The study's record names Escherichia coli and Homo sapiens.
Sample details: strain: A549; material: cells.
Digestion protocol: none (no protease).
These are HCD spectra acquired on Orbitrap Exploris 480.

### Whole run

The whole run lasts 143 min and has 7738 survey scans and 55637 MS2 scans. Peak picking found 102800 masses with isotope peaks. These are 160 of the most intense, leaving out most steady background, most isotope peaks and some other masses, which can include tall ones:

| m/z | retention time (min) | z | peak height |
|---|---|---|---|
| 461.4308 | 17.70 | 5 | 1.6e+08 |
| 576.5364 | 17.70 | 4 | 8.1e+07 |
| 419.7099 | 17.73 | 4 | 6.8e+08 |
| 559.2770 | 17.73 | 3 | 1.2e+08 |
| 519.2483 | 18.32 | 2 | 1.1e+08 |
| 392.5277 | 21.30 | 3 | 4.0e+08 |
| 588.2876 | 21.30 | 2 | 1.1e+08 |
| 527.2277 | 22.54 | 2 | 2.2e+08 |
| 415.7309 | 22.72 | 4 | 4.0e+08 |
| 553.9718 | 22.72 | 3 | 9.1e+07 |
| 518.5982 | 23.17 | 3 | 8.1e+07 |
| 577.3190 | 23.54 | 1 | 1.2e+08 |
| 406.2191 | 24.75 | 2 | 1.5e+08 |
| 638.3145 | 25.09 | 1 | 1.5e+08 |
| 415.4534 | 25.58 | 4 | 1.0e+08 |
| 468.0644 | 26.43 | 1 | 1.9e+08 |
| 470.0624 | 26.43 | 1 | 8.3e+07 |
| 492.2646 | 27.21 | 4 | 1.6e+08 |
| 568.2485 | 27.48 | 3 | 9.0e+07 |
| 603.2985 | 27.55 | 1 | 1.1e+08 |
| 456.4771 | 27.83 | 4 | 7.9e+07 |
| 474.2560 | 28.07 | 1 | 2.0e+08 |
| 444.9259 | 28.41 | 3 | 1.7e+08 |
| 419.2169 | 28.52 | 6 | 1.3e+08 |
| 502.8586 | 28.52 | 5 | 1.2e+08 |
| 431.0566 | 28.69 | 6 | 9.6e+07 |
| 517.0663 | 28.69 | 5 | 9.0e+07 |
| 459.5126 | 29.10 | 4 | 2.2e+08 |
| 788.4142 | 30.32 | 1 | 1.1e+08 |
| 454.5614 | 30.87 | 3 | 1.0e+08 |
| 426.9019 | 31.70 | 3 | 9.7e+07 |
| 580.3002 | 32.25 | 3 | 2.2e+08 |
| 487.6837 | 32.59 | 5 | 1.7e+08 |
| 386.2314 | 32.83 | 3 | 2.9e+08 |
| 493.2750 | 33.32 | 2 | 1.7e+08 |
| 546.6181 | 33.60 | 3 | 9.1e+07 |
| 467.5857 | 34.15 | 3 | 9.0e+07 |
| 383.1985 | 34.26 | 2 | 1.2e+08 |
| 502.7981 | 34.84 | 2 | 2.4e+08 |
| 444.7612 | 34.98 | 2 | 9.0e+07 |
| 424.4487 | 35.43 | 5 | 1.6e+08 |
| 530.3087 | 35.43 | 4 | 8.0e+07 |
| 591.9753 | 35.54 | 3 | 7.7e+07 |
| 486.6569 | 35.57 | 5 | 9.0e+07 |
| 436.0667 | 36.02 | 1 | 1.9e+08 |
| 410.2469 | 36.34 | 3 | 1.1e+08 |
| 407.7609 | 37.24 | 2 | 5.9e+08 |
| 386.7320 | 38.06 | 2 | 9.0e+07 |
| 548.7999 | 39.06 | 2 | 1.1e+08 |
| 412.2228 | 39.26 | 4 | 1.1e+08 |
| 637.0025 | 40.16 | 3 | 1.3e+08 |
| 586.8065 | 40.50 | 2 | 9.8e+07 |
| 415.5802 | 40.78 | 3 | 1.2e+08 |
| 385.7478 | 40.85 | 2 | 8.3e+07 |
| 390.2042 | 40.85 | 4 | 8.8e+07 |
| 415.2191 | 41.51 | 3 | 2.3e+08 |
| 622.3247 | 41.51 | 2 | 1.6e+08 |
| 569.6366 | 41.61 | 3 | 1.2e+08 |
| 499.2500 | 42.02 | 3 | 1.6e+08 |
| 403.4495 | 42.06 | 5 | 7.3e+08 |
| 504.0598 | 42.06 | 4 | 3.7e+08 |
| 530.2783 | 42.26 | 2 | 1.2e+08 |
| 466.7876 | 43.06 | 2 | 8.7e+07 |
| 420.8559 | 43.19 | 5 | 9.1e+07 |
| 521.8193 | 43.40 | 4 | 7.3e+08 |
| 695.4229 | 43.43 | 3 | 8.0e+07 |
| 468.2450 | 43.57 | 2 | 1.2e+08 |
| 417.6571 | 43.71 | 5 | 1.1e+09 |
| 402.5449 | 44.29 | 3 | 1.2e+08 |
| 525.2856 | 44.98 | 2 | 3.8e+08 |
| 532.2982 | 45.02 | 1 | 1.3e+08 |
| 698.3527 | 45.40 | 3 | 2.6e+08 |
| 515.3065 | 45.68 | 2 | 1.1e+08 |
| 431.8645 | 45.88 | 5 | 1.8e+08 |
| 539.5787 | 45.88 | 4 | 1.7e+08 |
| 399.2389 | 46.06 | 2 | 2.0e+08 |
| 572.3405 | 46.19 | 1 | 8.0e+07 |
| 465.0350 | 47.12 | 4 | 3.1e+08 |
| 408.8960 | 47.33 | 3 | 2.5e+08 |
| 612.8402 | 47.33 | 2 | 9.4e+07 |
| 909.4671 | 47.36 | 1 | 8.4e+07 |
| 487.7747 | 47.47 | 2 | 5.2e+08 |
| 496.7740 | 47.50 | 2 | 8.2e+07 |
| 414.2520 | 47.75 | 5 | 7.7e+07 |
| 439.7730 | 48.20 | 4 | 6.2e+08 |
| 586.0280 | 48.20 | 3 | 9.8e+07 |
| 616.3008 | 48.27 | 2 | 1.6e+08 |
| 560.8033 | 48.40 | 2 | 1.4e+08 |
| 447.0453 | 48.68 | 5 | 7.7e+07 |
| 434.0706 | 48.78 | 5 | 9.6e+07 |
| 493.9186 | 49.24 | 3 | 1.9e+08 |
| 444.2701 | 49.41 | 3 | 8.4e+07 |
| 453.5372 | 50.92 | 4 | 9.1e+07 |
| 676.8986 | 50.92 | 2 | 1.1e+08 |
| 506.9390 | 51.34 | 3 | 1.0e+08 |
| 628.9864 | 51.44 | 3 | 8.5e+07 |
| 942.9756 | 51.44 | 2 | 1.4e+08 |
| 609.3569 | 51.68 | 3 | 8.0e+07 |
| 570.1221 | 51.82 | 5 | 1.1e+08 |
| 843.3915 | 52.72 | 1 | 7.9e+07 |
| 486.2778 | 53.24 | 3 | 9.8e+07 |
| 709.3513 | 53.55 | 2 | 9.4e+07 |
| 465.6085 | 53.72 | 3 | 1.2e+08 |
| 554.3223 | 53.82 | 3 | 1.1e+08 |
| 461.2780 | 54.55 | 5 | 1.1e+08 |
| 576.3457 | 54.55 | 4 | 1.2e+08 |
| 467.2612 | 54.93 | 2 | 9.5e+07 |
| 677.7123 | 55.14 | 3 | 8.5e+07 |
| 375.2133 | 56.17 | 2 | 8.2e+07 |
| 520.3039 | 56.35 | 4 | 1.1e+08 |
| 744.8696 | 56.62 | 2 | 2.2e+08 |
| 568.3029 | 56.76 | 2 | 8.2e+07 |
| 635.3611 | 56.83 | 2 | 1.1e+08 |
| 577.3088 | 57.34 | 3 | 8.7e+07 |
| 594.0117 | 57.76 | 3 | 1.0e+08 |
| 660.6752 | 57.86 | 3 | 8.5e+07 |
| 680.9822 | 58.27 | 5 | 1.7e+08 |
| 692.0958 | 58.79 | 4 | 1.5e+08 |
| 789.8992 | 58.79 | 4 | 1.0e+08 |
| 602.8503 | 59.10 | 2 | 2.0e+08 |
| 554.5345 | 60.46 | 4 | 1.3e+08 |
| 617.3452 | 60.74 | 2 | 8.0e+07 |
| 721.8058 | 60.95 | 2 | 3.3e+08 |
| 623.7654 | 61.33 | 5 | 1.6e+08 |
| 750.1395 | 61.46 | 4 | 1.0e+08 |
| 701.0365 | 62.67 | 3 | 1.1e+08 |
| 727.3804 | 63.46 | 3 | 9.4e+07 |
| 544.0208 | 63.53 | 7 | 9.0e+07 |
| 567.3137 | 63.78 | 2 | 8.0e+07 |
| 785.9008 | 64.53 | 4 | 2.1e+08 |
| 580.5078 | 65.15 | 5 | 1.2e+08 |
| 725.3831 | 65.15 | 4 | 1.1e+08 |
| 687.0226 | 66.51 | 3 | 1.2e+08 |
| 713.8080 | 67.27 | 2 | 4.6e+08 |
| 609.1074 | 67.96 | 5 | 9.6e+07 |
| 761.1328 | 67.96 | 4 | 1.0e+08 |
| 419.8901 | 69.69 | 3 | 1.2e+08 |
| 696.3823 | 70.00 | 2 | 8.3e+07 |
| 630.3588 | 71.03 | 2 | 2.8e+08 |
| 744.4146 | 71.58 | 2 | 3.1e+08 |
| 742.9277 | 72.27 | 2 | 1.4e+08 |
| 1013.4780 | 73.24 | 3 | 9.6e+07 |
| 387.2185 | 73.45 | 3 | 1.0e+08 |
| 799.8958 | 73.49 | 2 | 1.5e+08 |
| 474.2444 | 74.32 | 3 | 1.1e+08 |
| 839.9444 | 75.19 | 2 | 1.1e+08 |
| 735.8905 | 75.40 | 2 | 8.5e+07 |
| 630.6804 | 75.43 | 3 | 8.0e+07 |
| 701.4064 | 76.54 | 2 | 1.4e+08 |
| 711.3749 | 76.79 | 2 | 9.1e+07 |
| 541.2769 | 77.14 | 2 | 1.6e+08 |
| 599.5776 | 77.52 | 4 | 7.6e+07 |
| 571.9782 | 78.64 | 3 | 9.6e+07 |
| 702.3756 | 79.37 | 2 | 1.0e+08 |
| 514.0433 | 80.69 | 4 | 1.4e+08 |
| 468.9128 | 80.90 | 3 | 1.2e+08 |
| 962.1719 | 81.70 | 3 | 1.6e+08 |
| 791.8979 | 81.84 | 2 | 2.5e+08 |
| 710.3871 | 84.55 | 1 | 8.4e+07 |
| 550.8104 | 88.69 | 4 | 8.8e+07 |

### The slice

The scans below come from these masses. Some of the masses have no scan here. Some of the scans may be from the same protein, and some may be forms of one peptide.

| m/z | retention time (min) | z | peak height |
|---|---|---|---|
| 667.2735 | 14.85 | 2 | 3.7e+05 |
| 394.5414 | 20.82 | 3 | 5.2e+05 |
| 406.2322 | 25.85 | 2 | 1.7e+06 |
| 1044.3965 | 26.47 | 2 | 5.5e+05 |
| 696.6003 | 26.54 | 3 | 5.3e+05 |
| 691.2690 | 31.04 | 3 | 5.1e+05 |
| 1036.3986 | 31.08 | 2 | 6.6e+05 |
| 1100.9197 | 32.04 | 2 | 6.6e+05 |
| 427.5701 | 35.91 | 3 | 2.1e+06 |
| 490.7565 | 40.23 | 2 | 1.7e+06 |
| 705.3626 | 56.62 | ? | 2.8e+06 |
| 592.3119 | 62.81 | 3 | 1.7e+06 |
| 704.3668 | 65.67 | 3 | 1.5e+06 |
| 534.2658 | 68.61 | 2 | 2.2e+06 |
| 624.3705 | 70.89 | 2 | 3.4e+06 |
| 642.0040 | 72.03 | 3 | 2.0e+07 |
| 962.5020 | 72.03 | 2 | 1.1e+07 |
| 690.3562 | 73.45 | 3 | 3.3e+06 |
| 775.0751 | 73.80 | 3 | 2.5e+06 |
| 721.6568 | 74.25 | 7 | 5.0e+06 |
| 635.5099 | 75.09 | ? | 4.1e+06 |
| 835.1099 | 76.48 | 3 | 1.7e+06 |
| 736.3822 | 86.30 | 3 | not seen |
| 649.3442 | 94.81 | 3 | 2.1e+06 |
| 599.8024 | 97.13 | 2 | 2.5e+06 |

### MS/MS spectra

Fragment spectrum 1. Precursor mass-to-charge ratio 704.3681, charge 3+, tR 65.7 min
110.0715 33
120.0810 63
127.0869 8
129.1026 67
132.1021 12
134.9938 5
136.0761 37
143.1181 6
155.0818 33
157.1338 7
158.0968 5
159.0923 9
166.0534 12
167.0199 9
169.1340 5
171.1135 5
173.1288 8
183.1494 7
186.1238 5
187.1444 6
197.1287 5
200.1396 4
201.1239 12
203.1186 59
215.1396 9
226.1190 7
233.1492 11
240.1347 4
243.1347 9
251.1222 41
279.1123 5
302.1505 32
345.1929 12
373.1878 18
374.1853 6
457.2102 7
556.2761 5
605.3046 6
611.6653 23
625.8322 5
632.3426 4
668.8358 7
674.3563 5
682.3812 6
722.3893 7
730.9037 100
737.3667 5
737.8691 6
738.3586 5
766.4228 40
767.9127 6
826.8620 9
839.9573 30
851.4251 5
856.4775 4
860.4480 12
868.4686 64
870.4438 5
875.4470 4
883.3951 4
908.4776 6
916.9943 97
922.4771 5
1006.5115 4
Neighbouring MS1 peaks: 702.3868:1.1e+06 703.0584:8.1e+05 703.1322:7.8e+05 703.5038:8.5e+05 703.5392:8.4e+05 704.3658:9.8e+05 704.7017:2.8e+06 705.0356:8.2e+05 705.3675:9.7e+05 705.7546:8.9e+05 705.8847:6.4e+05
Match: FMPGFAPLTARGSQQYRAL
Certainty: 99%
Protein: Tubulin beta-3 chain (TUBB3, Q13509)
Peaks accounted for: Imm-F = 120.0810, int PG-CO = 127.0869, y1 = 132.1021, Imm-Y = 136.0761, int PG = 155.0818, int LT-CO = 187.1444, int LT-H2O = 197.1287, int LT = 215.1396, a2 = 251.1222, int PGF = 302.1505, int PGFA = 373.1878, y17³⁺ = 611.6653, y11²⁺ = 625.8322, y12²⁺ = 682.3812, y13-NH3²⁺ = 722.3893, y13²⁺ = 730.9037, y14²⁺ = 766.4228, y15²⁺ = 839.9573, y16²⁺ = 868.4686, y17-NH3²⁺ = 908.4776, y17²⁺ = 916.9943, y8 = 922.4771

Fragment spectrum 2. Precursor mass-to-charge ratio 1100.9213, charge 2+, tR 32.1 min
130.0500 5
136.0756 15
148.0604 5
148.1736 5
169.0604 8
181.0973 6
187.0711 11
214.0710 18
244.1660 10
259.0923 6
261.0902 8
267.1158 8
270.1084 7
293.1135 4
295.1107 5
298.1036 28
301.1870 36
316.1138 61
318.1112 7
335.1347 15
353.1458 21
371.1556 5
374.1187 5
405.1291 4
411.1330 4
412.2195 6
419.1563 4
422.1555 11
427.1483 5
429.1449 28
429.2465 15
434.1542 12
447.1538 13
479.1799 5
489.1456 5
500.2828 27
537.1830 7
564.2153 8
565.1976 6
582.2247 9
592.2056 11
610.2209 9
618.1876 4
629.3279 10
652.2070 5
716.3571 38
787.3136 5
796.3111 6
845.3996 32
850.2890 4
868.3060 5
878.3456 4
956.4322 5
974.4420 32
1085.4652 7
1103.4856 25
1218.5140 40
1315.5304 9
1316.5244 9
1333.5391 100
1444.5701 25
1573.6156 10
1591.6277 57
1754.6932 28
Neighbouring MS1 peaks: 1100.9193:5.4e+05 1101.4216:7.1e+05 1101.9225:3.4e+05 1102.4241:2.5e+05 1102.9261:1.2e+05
Match: EEGMEYEDDEEESEAQGPK
Certainty: 40%
Lower-ranked matches: EEGEMYEDDEEESEAQGPK (confidence 30%)
These differ by one swap of neighbours.
Peaks accounted for (first sequence): Imm-Y = 136.0756, int EG-H2O = 169.0604, int EG = 187.0711, y2 = 244.1660, b2 = 259.0923, int ME = 261.0902, int EY = 293.1135, b3-H2O = 298.1036, y3 = 301.1870, b3 = 316.1138, int EGM = 318.1112, int DEE = 374.1187, y4-NH3 = 412.2195, a4 = 419.1563, int EYE = 422.1555, b4-H2O = 429.1449, y4 = 429.2465, b4 = 447.1538, int EDDE = 489.1456, y5 = 500.2828, int EYED = 537.1830, y6 = 629.3279, y7 = 716.3571, y8 = 845.3996, b7-H2O = 850.2890, b7 = 868.3060, y9-H2O = 956.4322, y9 = 974.4420, y10-H2O = 1085.4652, y10 = 1103.4856, y11 = 1218.5140, y12-H2O = 1315.5304, y12-NH3 = 1316.5244, y12 = 1333.5391, y13-H2O = 1444.5701, y15 = 1754.6932

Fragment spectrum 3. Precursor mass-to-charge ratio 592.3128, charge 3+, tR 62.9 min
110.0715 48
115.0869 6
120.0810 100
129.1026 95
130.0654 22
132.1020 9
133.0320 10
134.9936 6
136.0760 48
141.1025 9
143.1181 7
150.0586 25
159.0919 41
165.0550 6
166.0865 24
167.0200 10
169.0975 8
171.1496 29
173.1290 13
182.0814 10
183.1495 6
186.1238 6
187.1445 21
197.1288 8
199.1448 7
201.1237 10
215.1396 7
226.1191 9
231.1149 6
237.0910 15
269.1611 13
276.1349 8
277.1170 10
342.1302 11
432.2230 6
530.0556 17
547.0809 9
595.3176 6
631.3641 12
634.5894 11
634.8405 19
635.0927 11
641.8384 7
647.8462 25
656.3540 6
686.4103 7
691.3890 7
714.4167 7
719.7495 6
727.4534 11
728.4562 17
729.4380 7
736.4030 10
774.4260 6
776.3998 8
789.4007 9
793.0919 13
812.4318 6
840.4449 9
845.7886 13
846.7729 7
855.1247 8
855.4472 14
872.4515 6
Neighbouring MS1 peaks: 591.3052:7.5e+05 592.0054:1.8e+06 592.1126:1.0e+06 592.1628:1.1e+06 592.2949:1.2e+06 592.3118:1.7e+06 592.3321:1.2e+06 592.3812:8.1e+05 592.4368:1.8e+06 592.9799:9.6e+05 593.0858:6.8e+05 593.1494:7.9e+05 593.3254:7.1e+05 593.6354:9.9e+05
Match: unidentified

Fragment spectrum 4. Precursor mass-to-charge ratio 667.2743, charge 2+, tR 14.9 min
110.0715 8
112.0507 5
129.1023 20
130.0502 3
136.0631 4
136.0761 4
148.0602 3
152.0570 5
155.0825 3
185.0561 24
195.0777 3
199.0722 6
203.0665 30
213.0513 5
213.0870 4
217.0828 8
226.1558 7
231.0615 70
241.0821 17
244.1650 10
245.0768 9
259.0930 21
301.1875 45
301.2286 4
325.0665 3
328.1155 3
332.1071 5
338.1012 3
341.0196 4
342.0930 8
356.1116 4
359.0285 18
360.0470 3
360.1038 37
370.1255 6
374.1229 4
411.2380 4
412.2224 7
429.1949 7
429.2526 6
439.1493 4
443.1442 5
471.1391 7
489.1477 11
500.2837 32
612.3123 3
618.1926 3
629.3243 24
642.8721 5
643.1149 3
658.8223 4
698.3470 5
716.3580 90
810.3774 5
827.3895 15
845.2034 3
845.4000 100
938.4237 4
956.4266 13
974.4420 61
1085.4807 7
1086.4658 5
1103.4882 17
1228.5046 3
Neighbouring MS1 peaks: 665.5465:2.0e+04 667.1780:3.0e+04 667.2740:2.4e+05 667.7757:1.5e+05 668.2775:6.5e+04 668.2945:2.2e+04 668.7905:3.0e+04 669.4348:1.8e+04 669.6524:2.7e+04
Match: DDEEESEAQGPK
Certainty: 99%
Protein: Tubulin beta-3 chain (TUBB3, Q13509)
Peaks accounted for: y1-H2O = 129.1023, int GP = 155.0825, int ES-H2O = 199.0722, a2 = 203.0665, b2-H2O = 213.0513, int ES = 217.0828, y2-H2O = 226.1558, b2 = 231.0615, int EE-H2O = 241.0821, y2 = 244.1650, int DE = 245.0768, int EE = 259.0930, y3 = 301.1875, a3 = 332.1071, b3-H2O = 342.0930, int DEE-H2O = 356.1116, b3 = 360.1038, int DEE = 374.1229, y4-H2O = 411.2380, y4-NH3 = 412.2224, b4-H2O = 471.1391, b4 = 489.1477, y5 = 500.2837, b5 = 618.1926, y6 = 629.3243, y7-H2O = 698.3470, y7 = 716.3580, y8-H2O = 827.3895, y8 = 845.4000, y9-H2O = 956.4266, y9 = 974.4420, y10-H2O = 1085.4807, y10-NH3 = 1086.4658, y10 = 1103.4882

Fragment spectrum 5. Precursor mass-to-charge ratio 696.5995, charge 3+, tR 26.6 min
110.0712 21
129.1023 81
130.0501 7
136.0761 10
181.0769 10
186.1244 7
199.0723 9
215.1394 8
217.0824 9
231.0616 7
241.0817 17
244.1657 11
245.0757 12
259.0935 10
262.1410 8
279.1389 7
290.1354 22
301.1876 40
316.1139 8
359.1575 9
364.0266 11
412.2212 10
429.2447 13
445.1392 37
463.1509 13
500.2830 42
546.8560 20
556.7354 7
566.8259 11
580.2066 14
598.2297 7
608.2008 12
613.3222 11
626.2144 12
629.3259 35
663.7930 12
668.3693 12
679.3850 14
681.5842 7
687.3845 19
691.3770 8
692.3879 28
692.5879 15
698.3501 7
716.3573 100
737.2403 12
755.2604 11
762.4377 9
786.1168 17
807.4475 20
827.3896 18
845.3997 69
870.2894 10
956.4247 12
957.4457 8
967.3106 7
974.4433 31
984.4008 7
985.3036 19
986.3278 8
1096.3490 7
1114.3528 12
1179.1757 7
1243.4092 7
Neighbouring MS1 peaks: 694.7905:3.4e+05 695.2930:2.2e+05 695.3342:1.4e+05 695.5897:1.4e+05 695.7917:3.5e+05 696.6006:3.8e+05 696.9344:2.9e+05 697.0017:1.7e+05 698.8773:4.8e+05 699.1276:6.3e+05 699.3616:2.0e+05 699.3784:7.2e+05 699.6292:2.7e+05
Relative to scan 4, the neutral mass is about 754.24 Da heavier. Recurring here: that scan's y2, y3, y5, y6, y7, y8 and y9. Shifted by that mass: that scan's b2 to 985.3036 (b8 here), b3 to 1114.3528 (b9 here).
Match: EGEM(ox)YEDDEEESEAQGPK
Certainty: 98%
Protein: Tubulin beta-3 chain (TUBB3, Q13509)
Peaks accounted for: y1-H2O = 129.1023, Imm-Y = 136.0761, int ES-H2O = 199.0723, int ES = 217.0824, int DD = 231.0616, int EE-H2O = 241.0817, y2 = 244.1657, int ED = 245.0757, int EE = 259.0935, y3 = 301.1876, b3 = 316.1139, y4-NH3 = 412.2212, y4 = 429.2447, b4-H2O = 445.1392, b4 = 463.1509, y5 = 500.2830, b5-H2O = 608.2008, b5 = 626.2144, y6 = 629.3259, y7-H2O = 698.3501, y7 = 716.3573, b6-H2O = 737.2403, b6 = 755.2604, y8-H2O = 827.3896, y8 = 845.3997, b7 = 870.2894, y9-H2O = 956.4247, y9 = 974.4433, b8 = 985.3036, b9-H2O = 1096.3490, b9 = 1114.3528

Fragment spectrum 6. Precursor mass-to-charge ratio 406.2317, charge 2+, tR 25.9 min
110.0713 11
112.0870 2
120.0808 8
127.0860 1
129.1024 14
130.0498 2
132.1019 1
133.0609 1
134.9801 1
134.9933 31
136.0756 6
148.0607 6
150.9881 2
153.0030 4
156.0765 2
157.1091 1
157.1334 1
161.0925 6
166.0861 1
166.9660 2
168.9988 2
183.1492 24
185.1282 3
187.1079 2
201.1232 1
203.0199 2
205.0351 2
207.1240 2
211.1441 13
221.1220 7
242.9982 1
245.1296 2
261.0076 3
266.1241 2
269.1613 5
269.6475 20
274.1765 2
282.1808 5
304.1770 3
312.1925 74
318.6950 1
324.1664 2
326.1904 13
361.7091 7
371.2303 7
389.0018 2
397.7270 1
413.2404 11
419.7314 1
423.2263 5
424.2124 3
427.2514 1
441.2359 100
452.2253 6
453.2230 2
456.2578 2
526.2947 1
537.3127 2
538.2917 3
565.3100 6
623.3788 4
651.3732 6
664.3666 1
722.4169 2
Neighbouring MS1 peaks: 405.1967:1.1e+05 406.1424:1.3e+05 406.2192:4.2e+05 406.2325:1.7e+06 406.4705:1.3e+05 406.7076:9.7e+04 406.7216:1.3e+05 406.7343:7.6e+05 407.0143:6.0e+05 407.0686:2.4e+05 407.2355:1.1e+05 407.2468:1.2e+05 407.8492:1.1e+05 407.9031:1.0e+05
Match: RFHPLAA
Certainty: 85%
Peaks accounted for: Imm-H = 110.0713, Imm-R-NH3 = 112.0870, Imm-F = 120.0808, int LA-CO = 157.1334, y2 = 161.0925, int PL-CO = 183.1492, int LA = 185.1282, int PL = 211.1441, b4²⁺ = 269.6475, y3 = 274.1765, int PLA = 282.1808, b2 = 304.1770, b5²⁺ = 326.1904, b6²⁺ = 361.7091, y4 = 371.2303, a3 = 413.2404, b3-H2O = 423.2263, b3-NH3 = 424.2124, b3 = 441.2359, b4 = 538.2917, a5 = 623.3788, b5 = 651.3732, b6 = 722.4169

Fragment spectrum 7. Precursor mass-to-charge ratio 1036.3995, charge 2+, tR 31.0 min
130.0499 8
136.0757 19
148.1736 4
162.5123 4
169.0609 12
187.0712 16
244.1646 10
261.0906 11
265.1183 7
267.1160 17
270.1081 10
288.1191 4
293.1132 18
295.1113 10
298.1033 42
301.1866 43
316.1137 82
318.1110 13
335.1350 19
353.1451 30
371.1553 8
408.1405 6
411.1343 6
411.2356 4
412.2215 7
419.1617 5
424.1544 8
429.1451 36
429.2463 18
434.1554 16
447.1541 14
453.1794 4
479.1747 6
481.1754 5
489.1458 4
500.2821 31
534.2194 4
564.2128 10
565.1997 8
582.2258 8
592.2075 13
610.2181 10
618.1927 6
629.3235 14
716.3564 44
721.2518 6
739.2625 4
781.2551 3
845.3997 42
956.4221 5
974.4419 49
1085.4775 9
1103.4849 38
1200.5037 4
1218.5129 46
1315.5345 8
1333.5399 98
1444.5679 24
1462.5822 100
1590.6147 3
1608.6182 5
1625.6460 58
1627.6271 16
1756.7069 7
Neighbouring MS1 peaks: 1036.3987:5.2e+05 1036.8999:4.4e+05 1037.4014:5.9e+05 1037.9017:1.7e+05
Compared with scan 5, this peptide measures about 15.99 Da lighter. The peaks in common include that scan's y2, y3, y4, y5, y6, y7, y8 and y9. Moved by the same mass: scan 5's b4 to 447.1541, b5 to 610.2181, b6 to 739.2625.
Match: EGEMYEDDEEESEAQGPK
Certainty: 99%
Protein: Tubulin beta-3 chain (TUBB3, Q13509)
Peaks accounted for: Imm-Y = 136.0757, b2-H2O = 169.0609, b2 = 187.0712, y2 = 244.1646, int EM = 261.0906, int YE-CO = 265.1183, int MY-CO = 267.1160, a3 = 288.1191, int YE = 293.1132, int MY = 295.1113, b3-H2O = 298.1033, y3 = 301.1866, b3 = 316.1137, int GEM = 318.1110, int YED = 408.1405, y4-H2O = 411.2356, y4-NH3 = 412.2215, a4 = 419.1617, int EMY = 424.1544, b4-H2O = 429.1451, y4 = 429.2463, b4 = 447.1541, int GEMY = 481.1754, int EDDE = 489.1458, y5 = 500.2821, a5 = 582.2258, b5-H2O = 592.2075, b5 = 610.2181, y6 = 629.3235, y7 = 716.3564, b6-H2O = 721.2518, b6 = 739.2625, y8 = 845.3997, y9 = 974.4419, y10-H2O = 1085.4775, y10 = 1103.4849, y11-H2O = 1200.5037, y11 = 1218.5129, y12-H2O = 1315.5345, y12 = 1333.5399, y13-H2O = 1444.5679, y13 = 1462.5822, y14-NH3 = 1608.6182, y14 = 1625.6460

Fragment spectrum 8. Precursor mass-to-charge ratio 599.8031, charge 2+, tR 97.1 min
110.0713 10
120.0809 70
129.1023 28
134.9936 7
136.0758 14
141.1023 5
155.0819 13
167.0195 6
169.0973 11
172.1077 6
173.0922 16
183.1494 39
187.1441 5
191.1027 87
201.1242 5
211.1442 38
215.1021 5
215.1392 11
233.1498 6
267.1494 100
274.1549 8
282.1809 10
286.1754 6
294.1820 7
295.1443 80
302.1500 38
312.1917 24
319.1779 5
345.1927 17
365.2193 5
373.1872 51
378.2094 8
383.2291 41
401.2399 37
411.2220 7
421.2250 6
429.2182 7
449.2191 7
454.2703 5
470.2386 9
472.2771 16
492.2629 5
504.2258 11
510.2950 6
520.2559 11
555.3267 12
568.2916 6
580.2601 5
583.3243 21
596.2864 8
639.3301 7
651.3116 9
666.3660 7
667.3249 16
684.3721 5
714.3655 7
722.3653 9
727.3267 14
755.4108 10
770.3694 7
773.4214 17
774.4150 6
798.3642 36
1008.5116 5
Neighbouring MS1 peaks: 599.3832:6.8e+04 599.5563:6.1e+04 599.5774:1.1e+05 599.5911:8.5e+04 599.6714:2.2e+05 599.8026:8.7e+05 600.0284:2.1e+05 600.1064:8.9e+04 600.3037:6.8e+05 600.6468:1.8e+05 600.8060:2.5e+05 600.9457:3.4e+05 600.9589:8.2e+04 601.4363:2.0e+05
Match: FFMPGFAPLTA
Certainty: 99%
Protein: Tubulin beta-3 chain (TUBB3, Q13509) (or a close relative)
Peaks accounted for: Imm-F = 120.0809, int AP-CO = 141.1023, int PG = 155.0819, int AP = 169.0973, y2-H2O = 173.0922, int PL-CO = 183.1494, int LT-CO = 187.1441, y2 = 191.1027, int PL = 211.1442, int LT = 215.1392, a2 = 267.1494, int APL = 282.1809, y3-H2O = 286.1754, int PLT-H2O = 294.1820, b2 = 295.1443, int PGF = 302.1500, int PLT = 312.1917, int PGFA = 373.1872, y4-H2O = 383.2291, y4 = 401.2399, y5-H2O = 454.2703, int PGFAP = 470.2386, y5 = 472.2771, b5 = 580.2601, int PGFAPL = 583.3243, b6 = 727.3267, y8-H2O = 755.4108, a7 = 770.3694, y8 = 773.4214, b7 = 798.3642, b9 = 1008.5116

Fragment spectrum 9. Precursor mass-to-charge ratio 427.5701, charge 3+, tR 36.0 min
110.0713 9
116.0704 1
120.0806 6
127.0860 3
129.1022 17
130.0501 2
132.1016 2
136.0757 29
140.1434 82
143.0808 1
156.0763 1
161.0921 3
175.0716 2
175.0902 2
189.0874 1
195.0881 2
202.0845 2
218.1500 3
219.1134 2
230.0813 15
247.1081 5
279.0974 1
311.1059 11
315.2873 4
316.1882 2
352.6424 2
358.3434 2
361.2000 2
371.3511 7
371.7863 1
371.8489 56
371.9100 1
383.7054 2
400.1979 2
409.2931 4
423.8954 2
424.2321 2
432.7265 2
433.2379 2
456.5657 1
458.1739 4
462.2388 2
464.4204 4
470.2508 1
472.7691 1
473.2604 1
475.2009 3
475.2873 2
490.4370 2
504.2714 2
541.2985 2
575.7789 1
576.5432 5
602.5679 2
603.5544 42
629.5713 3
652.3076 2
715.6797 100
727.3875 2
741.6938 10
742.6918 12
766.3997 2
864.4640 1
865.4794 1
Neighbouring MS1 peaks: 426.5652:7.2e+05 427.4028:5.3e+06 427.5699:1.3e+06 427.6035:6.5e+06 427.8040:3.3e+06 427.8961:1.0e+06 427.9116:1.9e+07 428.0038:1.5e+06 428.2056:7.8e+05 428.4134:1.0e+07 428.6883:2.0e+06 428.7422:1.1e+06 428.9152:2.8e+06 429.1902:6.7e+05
Match: VGVYSAKNATAVT
Certainty: 25%
Lower-ranked matches: KALCVGPAPLPSQ (confidence 15%)
Another sequence also explains some of the peaks.
Peaks accounted for (first sequence): a2 = 129.1022, Imm-Y = 136.0757, y10-H2O²⁺ = 504.2714

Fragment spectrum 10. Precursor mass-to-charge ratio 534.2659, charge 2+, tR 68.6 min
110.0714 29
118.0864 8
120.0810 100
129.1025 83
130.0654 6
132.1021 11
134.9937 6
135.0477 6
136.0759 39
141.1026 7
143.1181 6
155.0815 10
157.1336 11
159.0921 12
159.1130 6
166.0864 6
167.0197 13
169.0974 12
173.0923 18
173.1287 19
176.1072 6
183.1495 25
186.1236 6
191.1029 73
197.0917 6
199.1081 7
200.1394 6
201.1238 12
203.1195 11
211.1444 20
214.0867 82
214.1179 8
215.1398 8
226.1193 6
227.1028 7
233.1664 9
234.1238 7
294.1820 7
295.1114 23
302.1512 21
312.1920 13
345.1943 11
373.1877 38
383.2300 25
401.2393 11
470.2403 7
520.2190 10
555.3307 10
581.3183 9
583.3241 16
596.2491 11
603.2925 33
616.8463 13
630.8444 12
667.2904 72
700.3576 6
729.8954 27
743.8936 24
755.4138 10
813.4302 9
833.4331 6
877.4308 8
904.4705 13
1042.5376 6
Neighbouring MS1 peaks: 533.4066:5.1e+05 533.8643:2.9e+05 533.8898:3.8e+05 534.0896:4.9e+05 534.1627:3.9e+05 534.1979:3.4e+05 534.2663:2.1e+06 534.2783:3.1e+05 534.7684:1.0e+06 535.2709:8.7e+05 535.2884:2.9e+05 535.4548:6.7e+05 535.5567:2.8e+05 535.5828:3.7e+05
Relative to scan 8, this peptide measures about 131.07 Da lighter. The peaks in common include that scan's y2 and y4. Moved by the same mass: scan 8's b6 to 596.2491 (b5 here), b7 to 667.2904 (b6 here), b9 to 877.4308 (b8 here).
Match: FM(ox)PGFAPLTA
Certainty: 90%
Protein: Tubulin beta-3 chain (TUBB3, Q13509) (or a close relative)
Peaks accounted for: Imm-F = 120.0810, y2-H2O = 173.0923, y2 = 191.1029, int PLT-H2O = 294.1820, b2 = 295.1114, int PGF = 302.1512, int PLT = 312.1920, int PGFA = 373.1877, y4-H2O = 383.2300, y4 = 401.2393, int PGFAP = 470.2403, int PGFAPL = 583.3241, b5 = 596.2491, b6-CH4SO = 603.2925, b6 = 667.2904, y8-H2O = 755.4138, b8-CH4SO = 813.4302, b8 = 877.4308

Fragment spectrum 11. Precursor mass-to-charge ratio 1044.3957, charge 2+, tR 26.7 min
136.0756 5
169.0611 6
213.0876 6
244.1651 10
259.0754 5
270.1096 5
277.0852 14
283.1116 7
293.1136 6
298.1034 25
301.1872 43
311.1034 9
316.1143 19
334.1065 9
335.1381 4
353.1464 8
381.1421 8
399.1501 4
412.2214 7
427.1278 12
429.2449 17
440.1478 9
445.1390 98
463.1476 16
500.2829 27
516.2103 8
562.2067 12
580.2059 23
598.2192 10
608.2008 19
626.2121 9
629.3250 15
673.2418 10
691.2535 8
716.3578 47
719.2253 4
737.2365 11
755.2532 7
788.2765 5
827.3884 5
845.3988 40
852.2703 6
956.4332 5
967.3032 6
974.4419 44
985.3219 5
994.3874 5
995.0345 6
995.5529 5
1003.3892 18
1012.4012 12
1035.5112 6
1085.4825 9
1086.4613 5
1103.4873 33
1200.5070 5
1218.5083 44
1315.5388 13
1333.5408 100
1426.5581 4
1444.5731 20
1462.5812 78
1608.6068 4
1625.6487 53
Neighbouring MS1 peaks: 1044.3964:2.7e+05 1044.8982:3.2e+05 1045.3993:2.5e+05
Same neutral mass as scan 5, in a different charge state and at about the same time. The peaks in common include that scan's y2, y3, y4, y5, y6, y7, y8 and y9.
Match: EGEM(ox)YEDDEEESEAQGPK
Certainty: 99%
Protein: Tubulin beta-3 chain (TUBB3, Q13509)
Peaks accounted for: Imm-Y = 136.0756, b2-H2O = 169.0611, y2 = 244.1651, int EM(ox)-H2O = 259.0754, int EM(ox) = 277.0852, int M(ox)Y-CO = 283.1116, int YE = 293.1136, b3-H2O = 298.1034, y3 = 301.1872, int M(ox)Y = 311.1034, b3 = 316.1143, int GEM(ox) = 334.1065, b4-CH4SO = 399.1501, y4-NH3 = 412.2214, y4 = 429.2449, int EM(ox)Y = 440.1478, b4-H2O = 445.1390, b4 = 463.1476, y5 = 500.2829, a5 = 598.2192, b5-H2O = 608.2008, b5 = 626.2121, y6 = 629.3250, b6-CH4SO = 691.2535, y7 = 716.3578, b6 = 755.2532, y8-H2O = 827.3884, y8 = 845.3988, b7-H2O = 852.2703, y9-H2O = 956.4332, b8-H2O = 967.3032, y9 = 974.4419, prec-CH4SO²⁺ = 1012.4012, y10-H2O = 1085.4825, y10-NH3 = 1086.4613, y10 = 1103.4873, y11-H2O = 1200.5070, y11 = 1218.5083, y12-H2O = 1315.5388, y12 = 1333.5408, y13-H2O = 1444.5731, y13 = 1462.5812, y14-NH3 = 1608.6068, y14 = 1625.6487

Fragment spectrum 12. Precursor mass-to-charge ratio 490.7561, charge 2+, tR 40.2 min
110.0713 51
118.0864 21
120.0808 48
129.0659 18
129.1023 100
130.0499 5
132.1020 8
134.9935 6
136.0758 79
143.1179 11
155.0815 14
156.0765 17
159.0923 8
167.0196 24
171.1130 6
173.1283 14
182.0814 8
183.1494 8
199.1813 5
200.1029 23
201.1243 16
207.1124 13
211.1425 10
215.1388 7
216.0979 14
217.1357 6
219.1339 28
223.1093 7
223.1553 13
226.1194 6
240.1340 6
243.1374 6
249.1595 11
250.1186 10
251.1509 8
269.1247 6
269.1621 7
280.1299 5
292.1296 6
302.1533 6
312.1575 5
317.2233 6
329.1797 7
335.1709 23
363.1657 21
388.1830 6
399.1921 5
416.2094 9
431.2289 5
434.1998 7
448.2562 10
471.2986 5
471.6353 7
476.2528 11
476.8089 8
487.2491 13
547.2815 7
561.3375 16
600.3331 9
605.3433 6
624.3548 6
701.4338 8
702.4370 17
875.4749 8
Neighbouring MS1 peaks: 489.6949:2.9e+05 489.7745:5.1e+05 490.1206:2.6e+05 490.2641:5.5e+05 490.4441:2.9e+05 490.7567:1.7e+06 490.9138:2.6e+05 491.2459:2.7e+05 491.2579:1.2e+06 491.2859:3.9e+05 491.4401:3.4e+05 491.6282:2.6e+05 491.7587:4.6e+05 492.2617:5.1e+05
Match: none found

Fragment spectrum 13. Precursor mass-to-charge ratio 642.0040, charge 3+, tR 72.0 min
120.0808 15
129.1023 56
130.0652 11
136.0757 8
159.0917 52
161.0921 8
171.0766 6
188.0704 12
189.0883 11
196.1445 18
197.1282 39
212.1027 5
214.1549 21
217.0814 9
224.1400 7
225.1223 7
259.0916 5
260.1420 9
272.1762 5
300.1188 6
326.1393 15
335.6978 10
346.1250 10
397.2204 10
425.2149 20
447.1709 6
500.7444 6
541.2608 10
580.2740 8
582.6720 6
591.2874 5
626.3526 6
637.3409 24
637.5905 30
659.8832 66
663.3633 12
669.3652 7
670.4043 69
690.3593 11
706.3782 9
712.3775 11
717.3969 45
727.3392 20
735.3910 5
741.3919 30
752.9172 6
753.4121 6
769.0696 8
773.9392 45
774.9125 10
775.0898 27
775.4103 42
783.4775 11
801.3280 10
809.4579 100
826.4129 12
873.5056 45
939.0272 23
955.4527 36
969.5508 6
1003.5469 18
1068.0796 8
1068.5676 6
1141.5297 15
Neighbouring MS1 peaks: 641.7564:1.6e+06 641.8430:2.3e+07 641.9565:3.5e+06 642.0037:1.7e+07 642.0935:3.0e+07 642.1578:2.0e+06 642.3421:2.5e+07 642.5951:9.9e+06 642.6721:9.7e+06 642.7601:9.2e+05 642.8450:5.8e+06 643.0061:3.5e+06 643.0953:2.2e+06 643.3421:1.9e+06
Match: KNSSYFVEWIPNNVKV
Certainty: 90%
Protein: Tubulin beta-3 chain (TUBB3, Q13509) (or a close relative)
Peaks accounted for: Imm-F = 120.0808, Imm-Y = 136.0757, Imm-W = 159.0917, y6²⁺ = 335.6978, b5 = 580.2740, b6 = 727.3392, y7 = 783.4775, b7 = 826.4129, b8 = 955.4527, y8 = 969.5508, b9 = 1141.5297

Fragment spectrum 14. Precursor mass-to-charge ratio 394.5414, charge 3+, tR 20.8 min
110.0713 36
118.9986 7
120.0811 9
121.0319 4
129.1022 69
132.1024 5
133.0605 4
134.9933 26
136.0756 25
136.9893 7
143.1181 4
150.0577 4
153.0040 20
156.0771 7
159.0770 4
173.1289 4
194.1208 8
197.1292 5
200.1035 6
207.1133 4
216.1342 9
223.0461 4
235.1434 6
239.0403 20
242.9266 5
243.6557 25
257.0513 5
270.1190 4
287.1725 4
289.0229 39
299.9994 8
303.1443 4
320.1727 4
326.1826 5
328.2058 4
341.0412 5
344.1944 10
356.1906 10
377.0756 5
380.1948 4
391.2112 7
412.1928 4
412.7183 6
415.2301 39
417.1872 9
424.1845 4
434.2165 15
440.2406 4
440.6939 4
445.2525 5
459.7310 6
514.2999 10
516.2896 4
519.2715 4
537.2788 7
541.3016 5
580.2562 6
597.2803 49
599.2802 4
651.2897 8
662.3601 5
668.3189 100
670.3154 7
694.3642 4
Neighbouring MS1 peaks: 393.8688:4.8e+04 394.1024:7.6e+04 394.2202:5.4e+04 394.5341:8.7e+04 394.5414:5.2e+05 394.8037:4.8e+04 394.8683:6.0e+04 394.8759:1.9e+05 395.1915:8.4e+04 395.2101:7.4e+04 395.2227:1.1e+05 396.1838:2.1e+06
Match: SKQAVAYRQM
Certainty: 99%
Protein: ATP synthase F(1) complex subunit alpha, mitochondrial (ATP5F1A, P25705)
Peaks accounted for: Imm-Y = 136.0756, y1 = 150.0577, b2 = 216.1342, b3-H2O = 326.1826, b3 = 344.1944, int AYR = 391.2112, b4 = 415.2301, y3-NH3 = 417.1872, y3 = 434.2165, b5 = 514.2999, int AYRQ = 519.2715, y4-NH3 = 580.2562, y4 = 597.2803, y5-NH3 = 651.2897, y5 = 668.3189

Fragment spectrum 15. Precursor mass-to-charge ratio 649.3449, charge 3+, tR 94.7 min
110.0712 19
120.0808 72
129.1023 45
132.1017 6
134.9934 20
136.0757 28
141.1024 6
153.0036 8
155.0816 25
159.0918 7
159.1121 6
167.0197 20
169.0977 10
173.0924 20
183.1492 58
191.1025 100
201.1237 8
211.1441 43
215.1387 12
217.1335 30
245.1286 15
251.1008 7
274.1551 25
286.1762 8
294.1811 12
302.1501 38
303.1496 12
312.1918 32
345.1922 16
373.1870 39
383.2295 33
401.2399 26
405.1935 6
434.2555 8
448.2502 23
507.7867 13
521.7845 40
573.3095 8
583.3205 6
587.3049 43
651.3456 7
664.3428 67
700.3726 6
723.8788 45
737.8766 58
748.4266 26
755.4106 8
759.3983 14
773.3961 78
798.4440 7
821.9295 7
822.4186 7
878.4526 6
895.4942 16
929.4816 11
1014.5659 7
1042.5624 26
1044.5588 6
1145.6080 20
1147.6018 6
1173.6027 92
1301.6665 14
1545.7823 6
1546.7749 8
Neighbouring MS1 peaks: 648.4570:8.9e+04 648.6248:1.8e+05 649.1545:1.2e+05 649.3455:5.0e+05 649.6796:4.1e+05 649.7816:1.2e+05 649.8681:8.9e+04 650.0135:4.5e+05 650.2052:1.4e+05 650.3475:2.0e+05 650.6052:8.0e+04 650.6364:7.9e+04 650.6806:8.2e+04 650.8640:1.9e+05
Relative to scan 8, this peptide measures about 747.42 Da heavier. The peaks in common include that scan's y2 and y4. Shifted by that mass: that scan's b2 to 1042.5624 (b8 here), b7 to 1545.7823 (b13 here).
Match: PFPRLHFFMPGFAPLTA
Certainty: 99%
Protein: Tubulin beta-3 chain (TUBB3, Q13509) (or a close relative)
Peaks accounted for: Imm-H = 110.0712, Imm-F = 120.0808, int AP-CO = 141.1024, int PG = 155.0816, int AP = 169.0977, y2-H2O = 173.0924, int PL-CO = 183.1492, y2 = 191.1025, int PL = 211.1441, int LT = 215.1387, a2 = 217.1335, b2 = 245.1286, y3-H2O = 286.1762, int PLT-H2O = 294.1811, int PGF = 302.1501, int PLT = 312.1918, int PGFA = 373.1870, y4-H2O = 383.2295, y4 = 401.2399, b7²⁺ = 448.2502, b8²⁺ = 521.7845, int PGFAPL = 583.3205, b9²⁺ = 587.3049, b11²⁺ = 664.3428, b12²⁺ = 737.8766, b6 = 748.4266, y8-H2O = 755.4106, b13²⁺ = 773.3961, int PRLHFF = 798.4440, b14²⁺ = 821.9295, b7 = 895.4942, a8 = 1014.5659, b8 = 1042.5624, a9 = 1145.6080, b9 = 1173.6027, b13 = 1545.7823, b13 iso1 = 1546.7749

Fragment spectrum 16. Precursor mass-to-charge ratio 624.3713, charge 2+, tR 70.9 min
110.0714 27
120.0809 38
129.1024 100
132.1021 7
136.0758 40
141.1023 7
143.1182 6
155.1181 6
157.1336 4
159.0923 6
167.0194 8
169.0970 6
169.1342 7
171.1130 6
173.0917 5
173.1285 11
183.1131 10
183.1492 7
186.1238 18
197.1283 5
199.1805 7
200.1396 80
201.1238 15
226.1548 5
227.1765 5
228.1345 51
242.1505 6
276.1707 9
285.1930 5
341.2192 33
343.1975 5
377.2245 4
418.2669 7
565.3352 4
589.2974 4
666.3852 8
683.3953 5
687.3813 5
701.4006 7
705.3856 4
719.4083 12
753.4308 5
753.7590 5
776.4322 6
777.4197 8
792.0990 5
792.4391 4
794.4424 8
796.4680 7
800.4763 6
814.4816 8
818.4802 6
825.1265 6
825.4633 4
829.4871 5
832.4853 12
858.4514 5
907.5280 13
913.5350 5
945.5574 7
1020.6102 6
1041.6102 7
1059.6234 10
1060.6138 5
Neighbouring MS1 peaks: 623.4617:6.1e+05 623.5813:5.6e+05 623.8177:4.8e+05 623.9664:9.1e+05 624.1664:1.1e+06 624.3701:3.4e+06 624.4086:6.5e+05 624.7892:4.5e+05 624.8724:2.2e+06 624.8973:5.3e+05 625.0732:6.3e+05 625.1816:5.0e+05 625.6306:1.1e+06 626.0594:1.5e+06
Match: NLILQTFKTVA
Certainty: 99%
Protein: Programmed cell death protein 10 (PDCD10, Q9BUL8)
Peaks accounted for: Imm-F = 120.0809, y2-H2O = 171.1130, a2 = 200.1396, b2 = 228.1345, b3 = 341.2192, int LQT = 343.1975, y4 = 418.2669, y5 = 565.3352, y6 = 666.3852, y7-H2O = 776.4322, y7-NH3 = 777.4197, y7 = 794.4424, y8 = 907.5280, y9 = 1020.6102, b9-H2O = 1041.6102, b9 = 1059.6234

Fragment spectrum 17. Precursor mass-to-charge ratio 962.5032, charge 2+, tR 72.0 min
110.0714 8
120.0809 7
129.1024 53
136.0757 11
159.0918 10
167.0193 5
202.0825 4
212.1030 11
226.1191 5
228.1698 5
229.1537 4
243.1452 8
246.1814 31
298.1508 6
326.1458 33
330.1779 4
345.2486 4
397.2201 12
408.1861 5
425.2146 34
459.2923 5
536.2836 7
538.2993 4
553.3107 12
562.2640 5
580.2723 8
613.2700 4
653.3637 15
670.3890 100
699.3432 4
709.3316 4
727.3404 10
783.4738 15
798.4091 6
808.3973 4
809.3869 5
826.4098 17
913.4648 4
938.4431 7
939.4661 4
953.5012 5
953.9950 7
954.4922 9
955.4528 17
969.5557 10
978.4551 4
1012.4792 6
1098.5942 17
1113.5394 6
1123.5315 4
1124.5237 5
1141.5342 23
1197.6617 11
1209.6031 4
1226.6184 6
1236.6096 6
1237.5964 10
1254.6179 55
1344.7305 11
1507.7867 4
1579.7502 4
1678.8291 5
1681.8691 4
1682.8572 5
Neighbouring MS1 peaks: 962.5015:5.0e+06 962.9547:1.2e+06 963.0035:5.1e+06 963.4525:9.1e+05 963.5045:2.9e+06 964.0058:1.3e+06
The same neutral mass as scan 13, at another charge and at about the same time. The peaks in common include that scan's b5, b6, b7, b8, b9, y7 and y8.
Match: KNSSYFVEWIPNNVKV
Certainty: 99%
Protein: Tubulin beta-3 chain (TUBB3, Q13509) (or a close relative)
Peaks accounted for: Imm-F = 120.0809, Imm-Y = 136.0757, Imm-W = 159.0918, int NS = 202.0825, int PN = 212.1030, b2-NH3 = 226.1191, y2-H2O = 228.1698, y2-NH3 = 229.1537, b2 = 243.1452, y2 = 246.1814, int PNN = 326.1458, b3 = 330.1779, y3 = 345.2486, int PNNV = 425.2146, y4 = 459.2923, int PNNVK = 553.3107, b5-H2O = 562.2640, b5 = 580.2723, y6-NH3 = 653.3637, y6 = 670.3890, a6 = 699.3432, b6-H2O = 709.3316, b6 = 727.3404, y7 = 783.4738, a7 = 798.4091, b7-H2O = 808.3973, b7-NH3 = 809.3869, b7 = 826.4098, prec-H2O²⁺ = 953.5012, prec-NH3²⁺ = 953.9950, prec-NH3²⁺ iso1 = 954.4922, b8 = 955.4528, y8 = 969.5557, y9 = 1098.5942, a9 = 1113.5394, b9-H2O = 1123.5315, b9 = 1141.5342, y10 = 1197.6617, a10 = 1226.6184, b10-H2O = 1236.6096, b10-NH3 = 1237.5964, b10 = 1254.6179, y11 = 1344.7305, y12 = 1507.7867, b13 = 1579.7502, b14 = 1678.8291, y14 = 1681.8691

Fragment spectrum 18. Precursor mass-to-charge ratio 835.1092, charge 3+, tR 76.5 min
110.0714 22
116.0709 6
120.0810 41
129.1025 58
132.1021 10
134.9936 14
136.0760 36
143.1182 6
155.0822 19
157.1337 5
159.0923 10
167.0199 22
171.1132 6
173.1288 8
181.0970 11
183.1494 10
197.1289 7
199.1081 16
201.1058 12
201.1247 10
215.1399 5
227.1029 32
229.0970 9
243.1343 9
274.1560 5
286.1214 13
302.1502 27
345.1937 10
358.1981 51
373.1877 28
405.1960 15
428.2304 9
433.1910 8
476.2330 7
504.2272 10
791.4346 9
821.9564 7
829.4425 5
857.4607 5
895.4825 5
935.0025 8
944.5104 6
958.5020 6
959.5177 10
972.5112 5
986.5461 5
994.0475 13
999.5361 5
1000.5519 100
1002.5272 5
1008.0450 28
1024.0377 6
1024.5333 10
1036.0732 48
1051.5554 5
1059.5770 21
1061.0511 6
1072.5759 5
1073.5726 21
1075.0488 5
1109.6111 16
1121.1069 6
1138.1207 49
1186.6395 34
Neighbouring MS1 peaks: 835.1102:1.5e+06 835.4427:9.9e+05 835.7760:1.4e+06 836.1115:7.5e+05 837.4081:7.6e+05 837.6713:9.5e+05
Match: MPGFAPLTARGSQQYRALTVPEL
Certainty: 90%
Protein: Tubulin beta-3 chain (TUBB3, Q13509)
Peaks accounted for: Imm-F = 120.0810, y1 = 132.1021, Imm-Y = 136.0760, int PG = 155.0822, int TV-CO = 173.1288, int VP = 197.1289, int PE-CO = 199.1081, a2 = 201.1058, int TV = 201.1247, int LT = 215.1399, int PE = 227.1029, b2 = 229.0970, y2-H2O = 243.1343, b3 = 286.1214, int PGF = 302.1502, y3 = 358.1981, int PGFA = 373.1877, a4 = 405.1960, b4 = 433.1910, a5 = 476.2330, b5 = 504.2272, y22³⁺ = 791.4346, prec-NH3³⁺ = 829.4425, y16²⁺ = 895.4825, y18²⁺ = 1000.5519, b19²⁺ = 1024.0377, b10-H2O = 1024.5333, y19²⁺ = 1036.0732, b20²⁺ = 1073.5726, y20²⁺ = 1109.6111, y21²⁺ = 1138.1207, y22²⁺ = 1186.6395

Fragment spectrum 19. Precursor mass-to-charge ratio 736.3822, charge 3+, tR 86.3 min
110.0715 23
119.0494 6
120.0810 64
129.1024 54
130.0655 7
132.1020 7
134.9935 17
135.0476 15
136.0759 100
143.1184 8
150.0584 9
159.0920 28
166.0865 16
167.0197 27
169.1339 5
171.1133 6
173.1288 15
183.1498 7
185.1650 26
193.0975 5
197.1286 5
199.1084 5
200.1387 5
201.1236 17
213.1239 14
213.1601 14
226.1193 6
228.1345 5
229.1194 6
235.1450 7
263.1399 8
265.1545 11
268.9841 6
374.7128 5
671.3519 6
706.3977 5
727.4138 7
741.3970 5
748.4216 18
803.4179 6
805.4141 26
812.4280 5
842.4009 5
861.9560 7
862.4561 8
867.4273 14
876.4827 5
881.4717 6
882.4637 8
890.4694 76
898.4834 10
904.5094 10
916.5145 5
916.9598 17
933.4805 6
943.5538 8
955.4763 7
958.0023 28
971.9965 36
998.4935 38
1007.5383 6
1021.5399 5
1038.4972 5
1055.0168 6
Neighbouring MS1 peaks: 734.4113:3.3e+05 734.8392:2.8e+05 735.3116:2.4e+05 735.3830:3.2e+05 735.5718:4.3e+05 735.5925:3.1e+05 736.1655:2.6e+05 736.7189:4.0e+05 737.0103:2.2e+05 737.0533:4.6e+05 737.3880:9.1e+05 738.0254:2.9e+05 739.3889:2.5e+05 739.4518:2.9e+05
Match: unknown

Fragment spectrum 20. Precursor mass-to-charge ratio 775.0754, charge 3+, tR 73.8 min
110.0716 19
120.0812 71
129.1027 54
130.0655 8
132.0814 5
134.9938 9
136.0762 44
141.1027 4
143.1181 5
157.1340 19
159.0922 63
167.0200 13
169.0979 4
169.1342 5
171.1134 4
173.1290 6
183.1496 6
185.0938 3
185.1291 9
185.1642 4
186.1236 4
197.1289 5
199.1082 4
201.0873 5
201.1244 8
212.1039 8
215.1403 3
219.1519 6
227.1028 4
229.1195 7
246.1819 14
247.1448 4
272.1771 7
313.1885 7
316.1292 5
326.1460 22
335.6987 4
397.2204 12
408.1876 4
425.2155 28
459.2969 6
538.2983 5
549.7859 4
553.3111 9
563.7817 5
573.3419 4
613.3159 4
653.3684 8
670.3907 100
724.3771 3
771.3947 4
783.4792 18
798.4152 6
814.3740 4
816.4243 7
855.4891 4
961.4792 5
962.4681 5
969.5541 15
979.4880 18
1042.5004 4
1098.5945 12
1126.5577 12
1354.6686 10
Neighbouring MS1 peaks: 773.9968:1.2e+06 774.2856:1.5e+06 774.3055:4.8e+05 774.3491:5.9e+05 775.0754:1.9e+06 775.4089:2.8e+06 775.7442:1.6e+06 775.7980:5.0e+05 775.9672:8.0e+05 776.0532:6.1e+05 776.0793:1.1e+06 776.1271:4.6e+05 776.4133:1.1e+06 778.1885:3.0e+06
Relative to scan 17, the neutral mass is about 399.21 Da heavier. The peaks in common include scan 17's y2, y4, y6, y7, y8 and y9. Shifted by that mass: that scan's b5 to 979.4880 (b9 here), b6 to 1126.5577 (b10 here), b8 to 1354.6686 (b12 here).
Match: AIQSKNSSYFVEWIPNNVKV
Certainty: 99%
Protein: Tubulin beta-3 chain (TUBB3, Q13509) (or a close relative)
Peaks accounted for: Imm-F = 120.0812, Imm-Y = 136.0762, a2 = 157.1340, Imm-W = 159.0922, y3²⁺ = 173.1290, b2 = 185.1291, int VE-CO = 201.1244, int PN = 212.1039, int FV-CO = 219.1519, int VE = 229.1195, y2 = 246.1819, int FV = 247.1448, b3 = 313.1885, int EW = 316.1292, int PNN = 326.1460, y6²⁺ = 335.6987, int PNNV = 425.2155, y4 = 459.2969, int PNNVK = 553.3111, b10²⁺ = 563.7817, y5 = 573.3419, b11²⁺ = 613.3159, y6-NH3 = 653.3684, y6 = 670.3907, y7 = 783.4792, b8-H2O = 798.4152, b8 = 816.4243, b9-H2O = 961.4792, b9-NH3 = 962.4681, y8 = 969.5541, b9 = 979.4880, y9 = 1098.5945, b10 = 1126.5577, b12 = 1354.6686

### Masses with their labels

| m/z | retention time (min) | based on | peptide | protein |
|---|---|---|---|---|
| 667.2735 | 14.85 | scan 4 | DDEEESEAQGPK | TUBB3 |
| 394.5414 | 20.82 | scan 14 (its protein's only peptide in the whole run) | SKQAVAYRQM | ATP5F1A (rests on one peptide) |
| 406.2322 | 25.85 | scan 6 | RFHPLAA | - |
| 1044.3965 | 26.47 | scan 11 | EGEM(ox)YEDDEEESEAQGPK | TUBB3 |
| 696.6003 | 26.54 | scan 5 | EGEM(ox)YEDDEEESEAQGPK | TUBB3 |
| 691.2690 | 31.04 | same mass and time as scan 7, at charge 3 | EGEMYEDDEEESEAQGPK | TUBB3 |
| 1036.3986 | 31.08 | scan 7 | EGEMYEDDEEESEAQGPK | TUBB3 |
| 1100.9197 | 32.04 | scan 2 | EEGMEYEDDEEESEAQGPK (only a guess) | - |
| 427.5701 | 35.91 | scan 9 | VGVYSAKNATAVT (only a guess) | - |
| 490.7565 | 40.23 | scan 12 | not assigned | - |
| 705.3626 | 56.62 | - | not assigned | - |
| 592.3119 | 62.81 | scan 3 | not assigned | - |
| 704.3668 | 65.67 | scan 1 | FMPGFAPLTARGSQQYRAL | TUBB3 |
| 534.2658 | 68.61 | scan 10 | FM(ox)PGFAPLTA | TUBB3 (or a close relative) |
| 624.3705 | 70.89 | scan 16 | NLILQTFKTVA | PDCD10 |
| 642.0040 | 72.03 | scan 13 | KNSSYFVEWIPNNVKV | TUBB3 (or a close relative) |
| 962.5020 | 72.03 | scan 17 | KNSSYFVEWIPNNVKV | TUBB3 (or a close relative) |
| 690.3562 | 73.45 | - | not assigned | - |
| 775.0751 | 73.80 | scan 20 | AIQSKNSSYFVEWIPNNVKV | TUBB3 (or a close relative) |
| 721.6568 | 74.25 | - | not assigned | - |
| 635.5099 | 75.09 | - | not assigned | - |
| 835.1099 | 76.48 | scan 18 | MPGFAPLTARGSQQYRALTVPEL | TUBB3 |
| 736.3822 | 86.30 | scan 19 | not assigned | - |
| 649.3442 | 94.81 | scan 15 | PFPRLHFFMPGFAPLTA | TUBB3 (or a close relative) |
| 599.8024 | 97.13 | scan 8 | FFMPGFAPLTA | TUBB3 (or a close relative) |

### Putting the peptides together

- Scans 1, 4, 5, 7, 8, 10, 11, 13, 15, 17, 18 and 20: 9 peptides of Tubulin beta-3 chain (TUBB3, Q13509). These scans cover residues 259-289, 332-351 and 433-450 of its 450 residues. 5 of the peptides could also come from a close relative.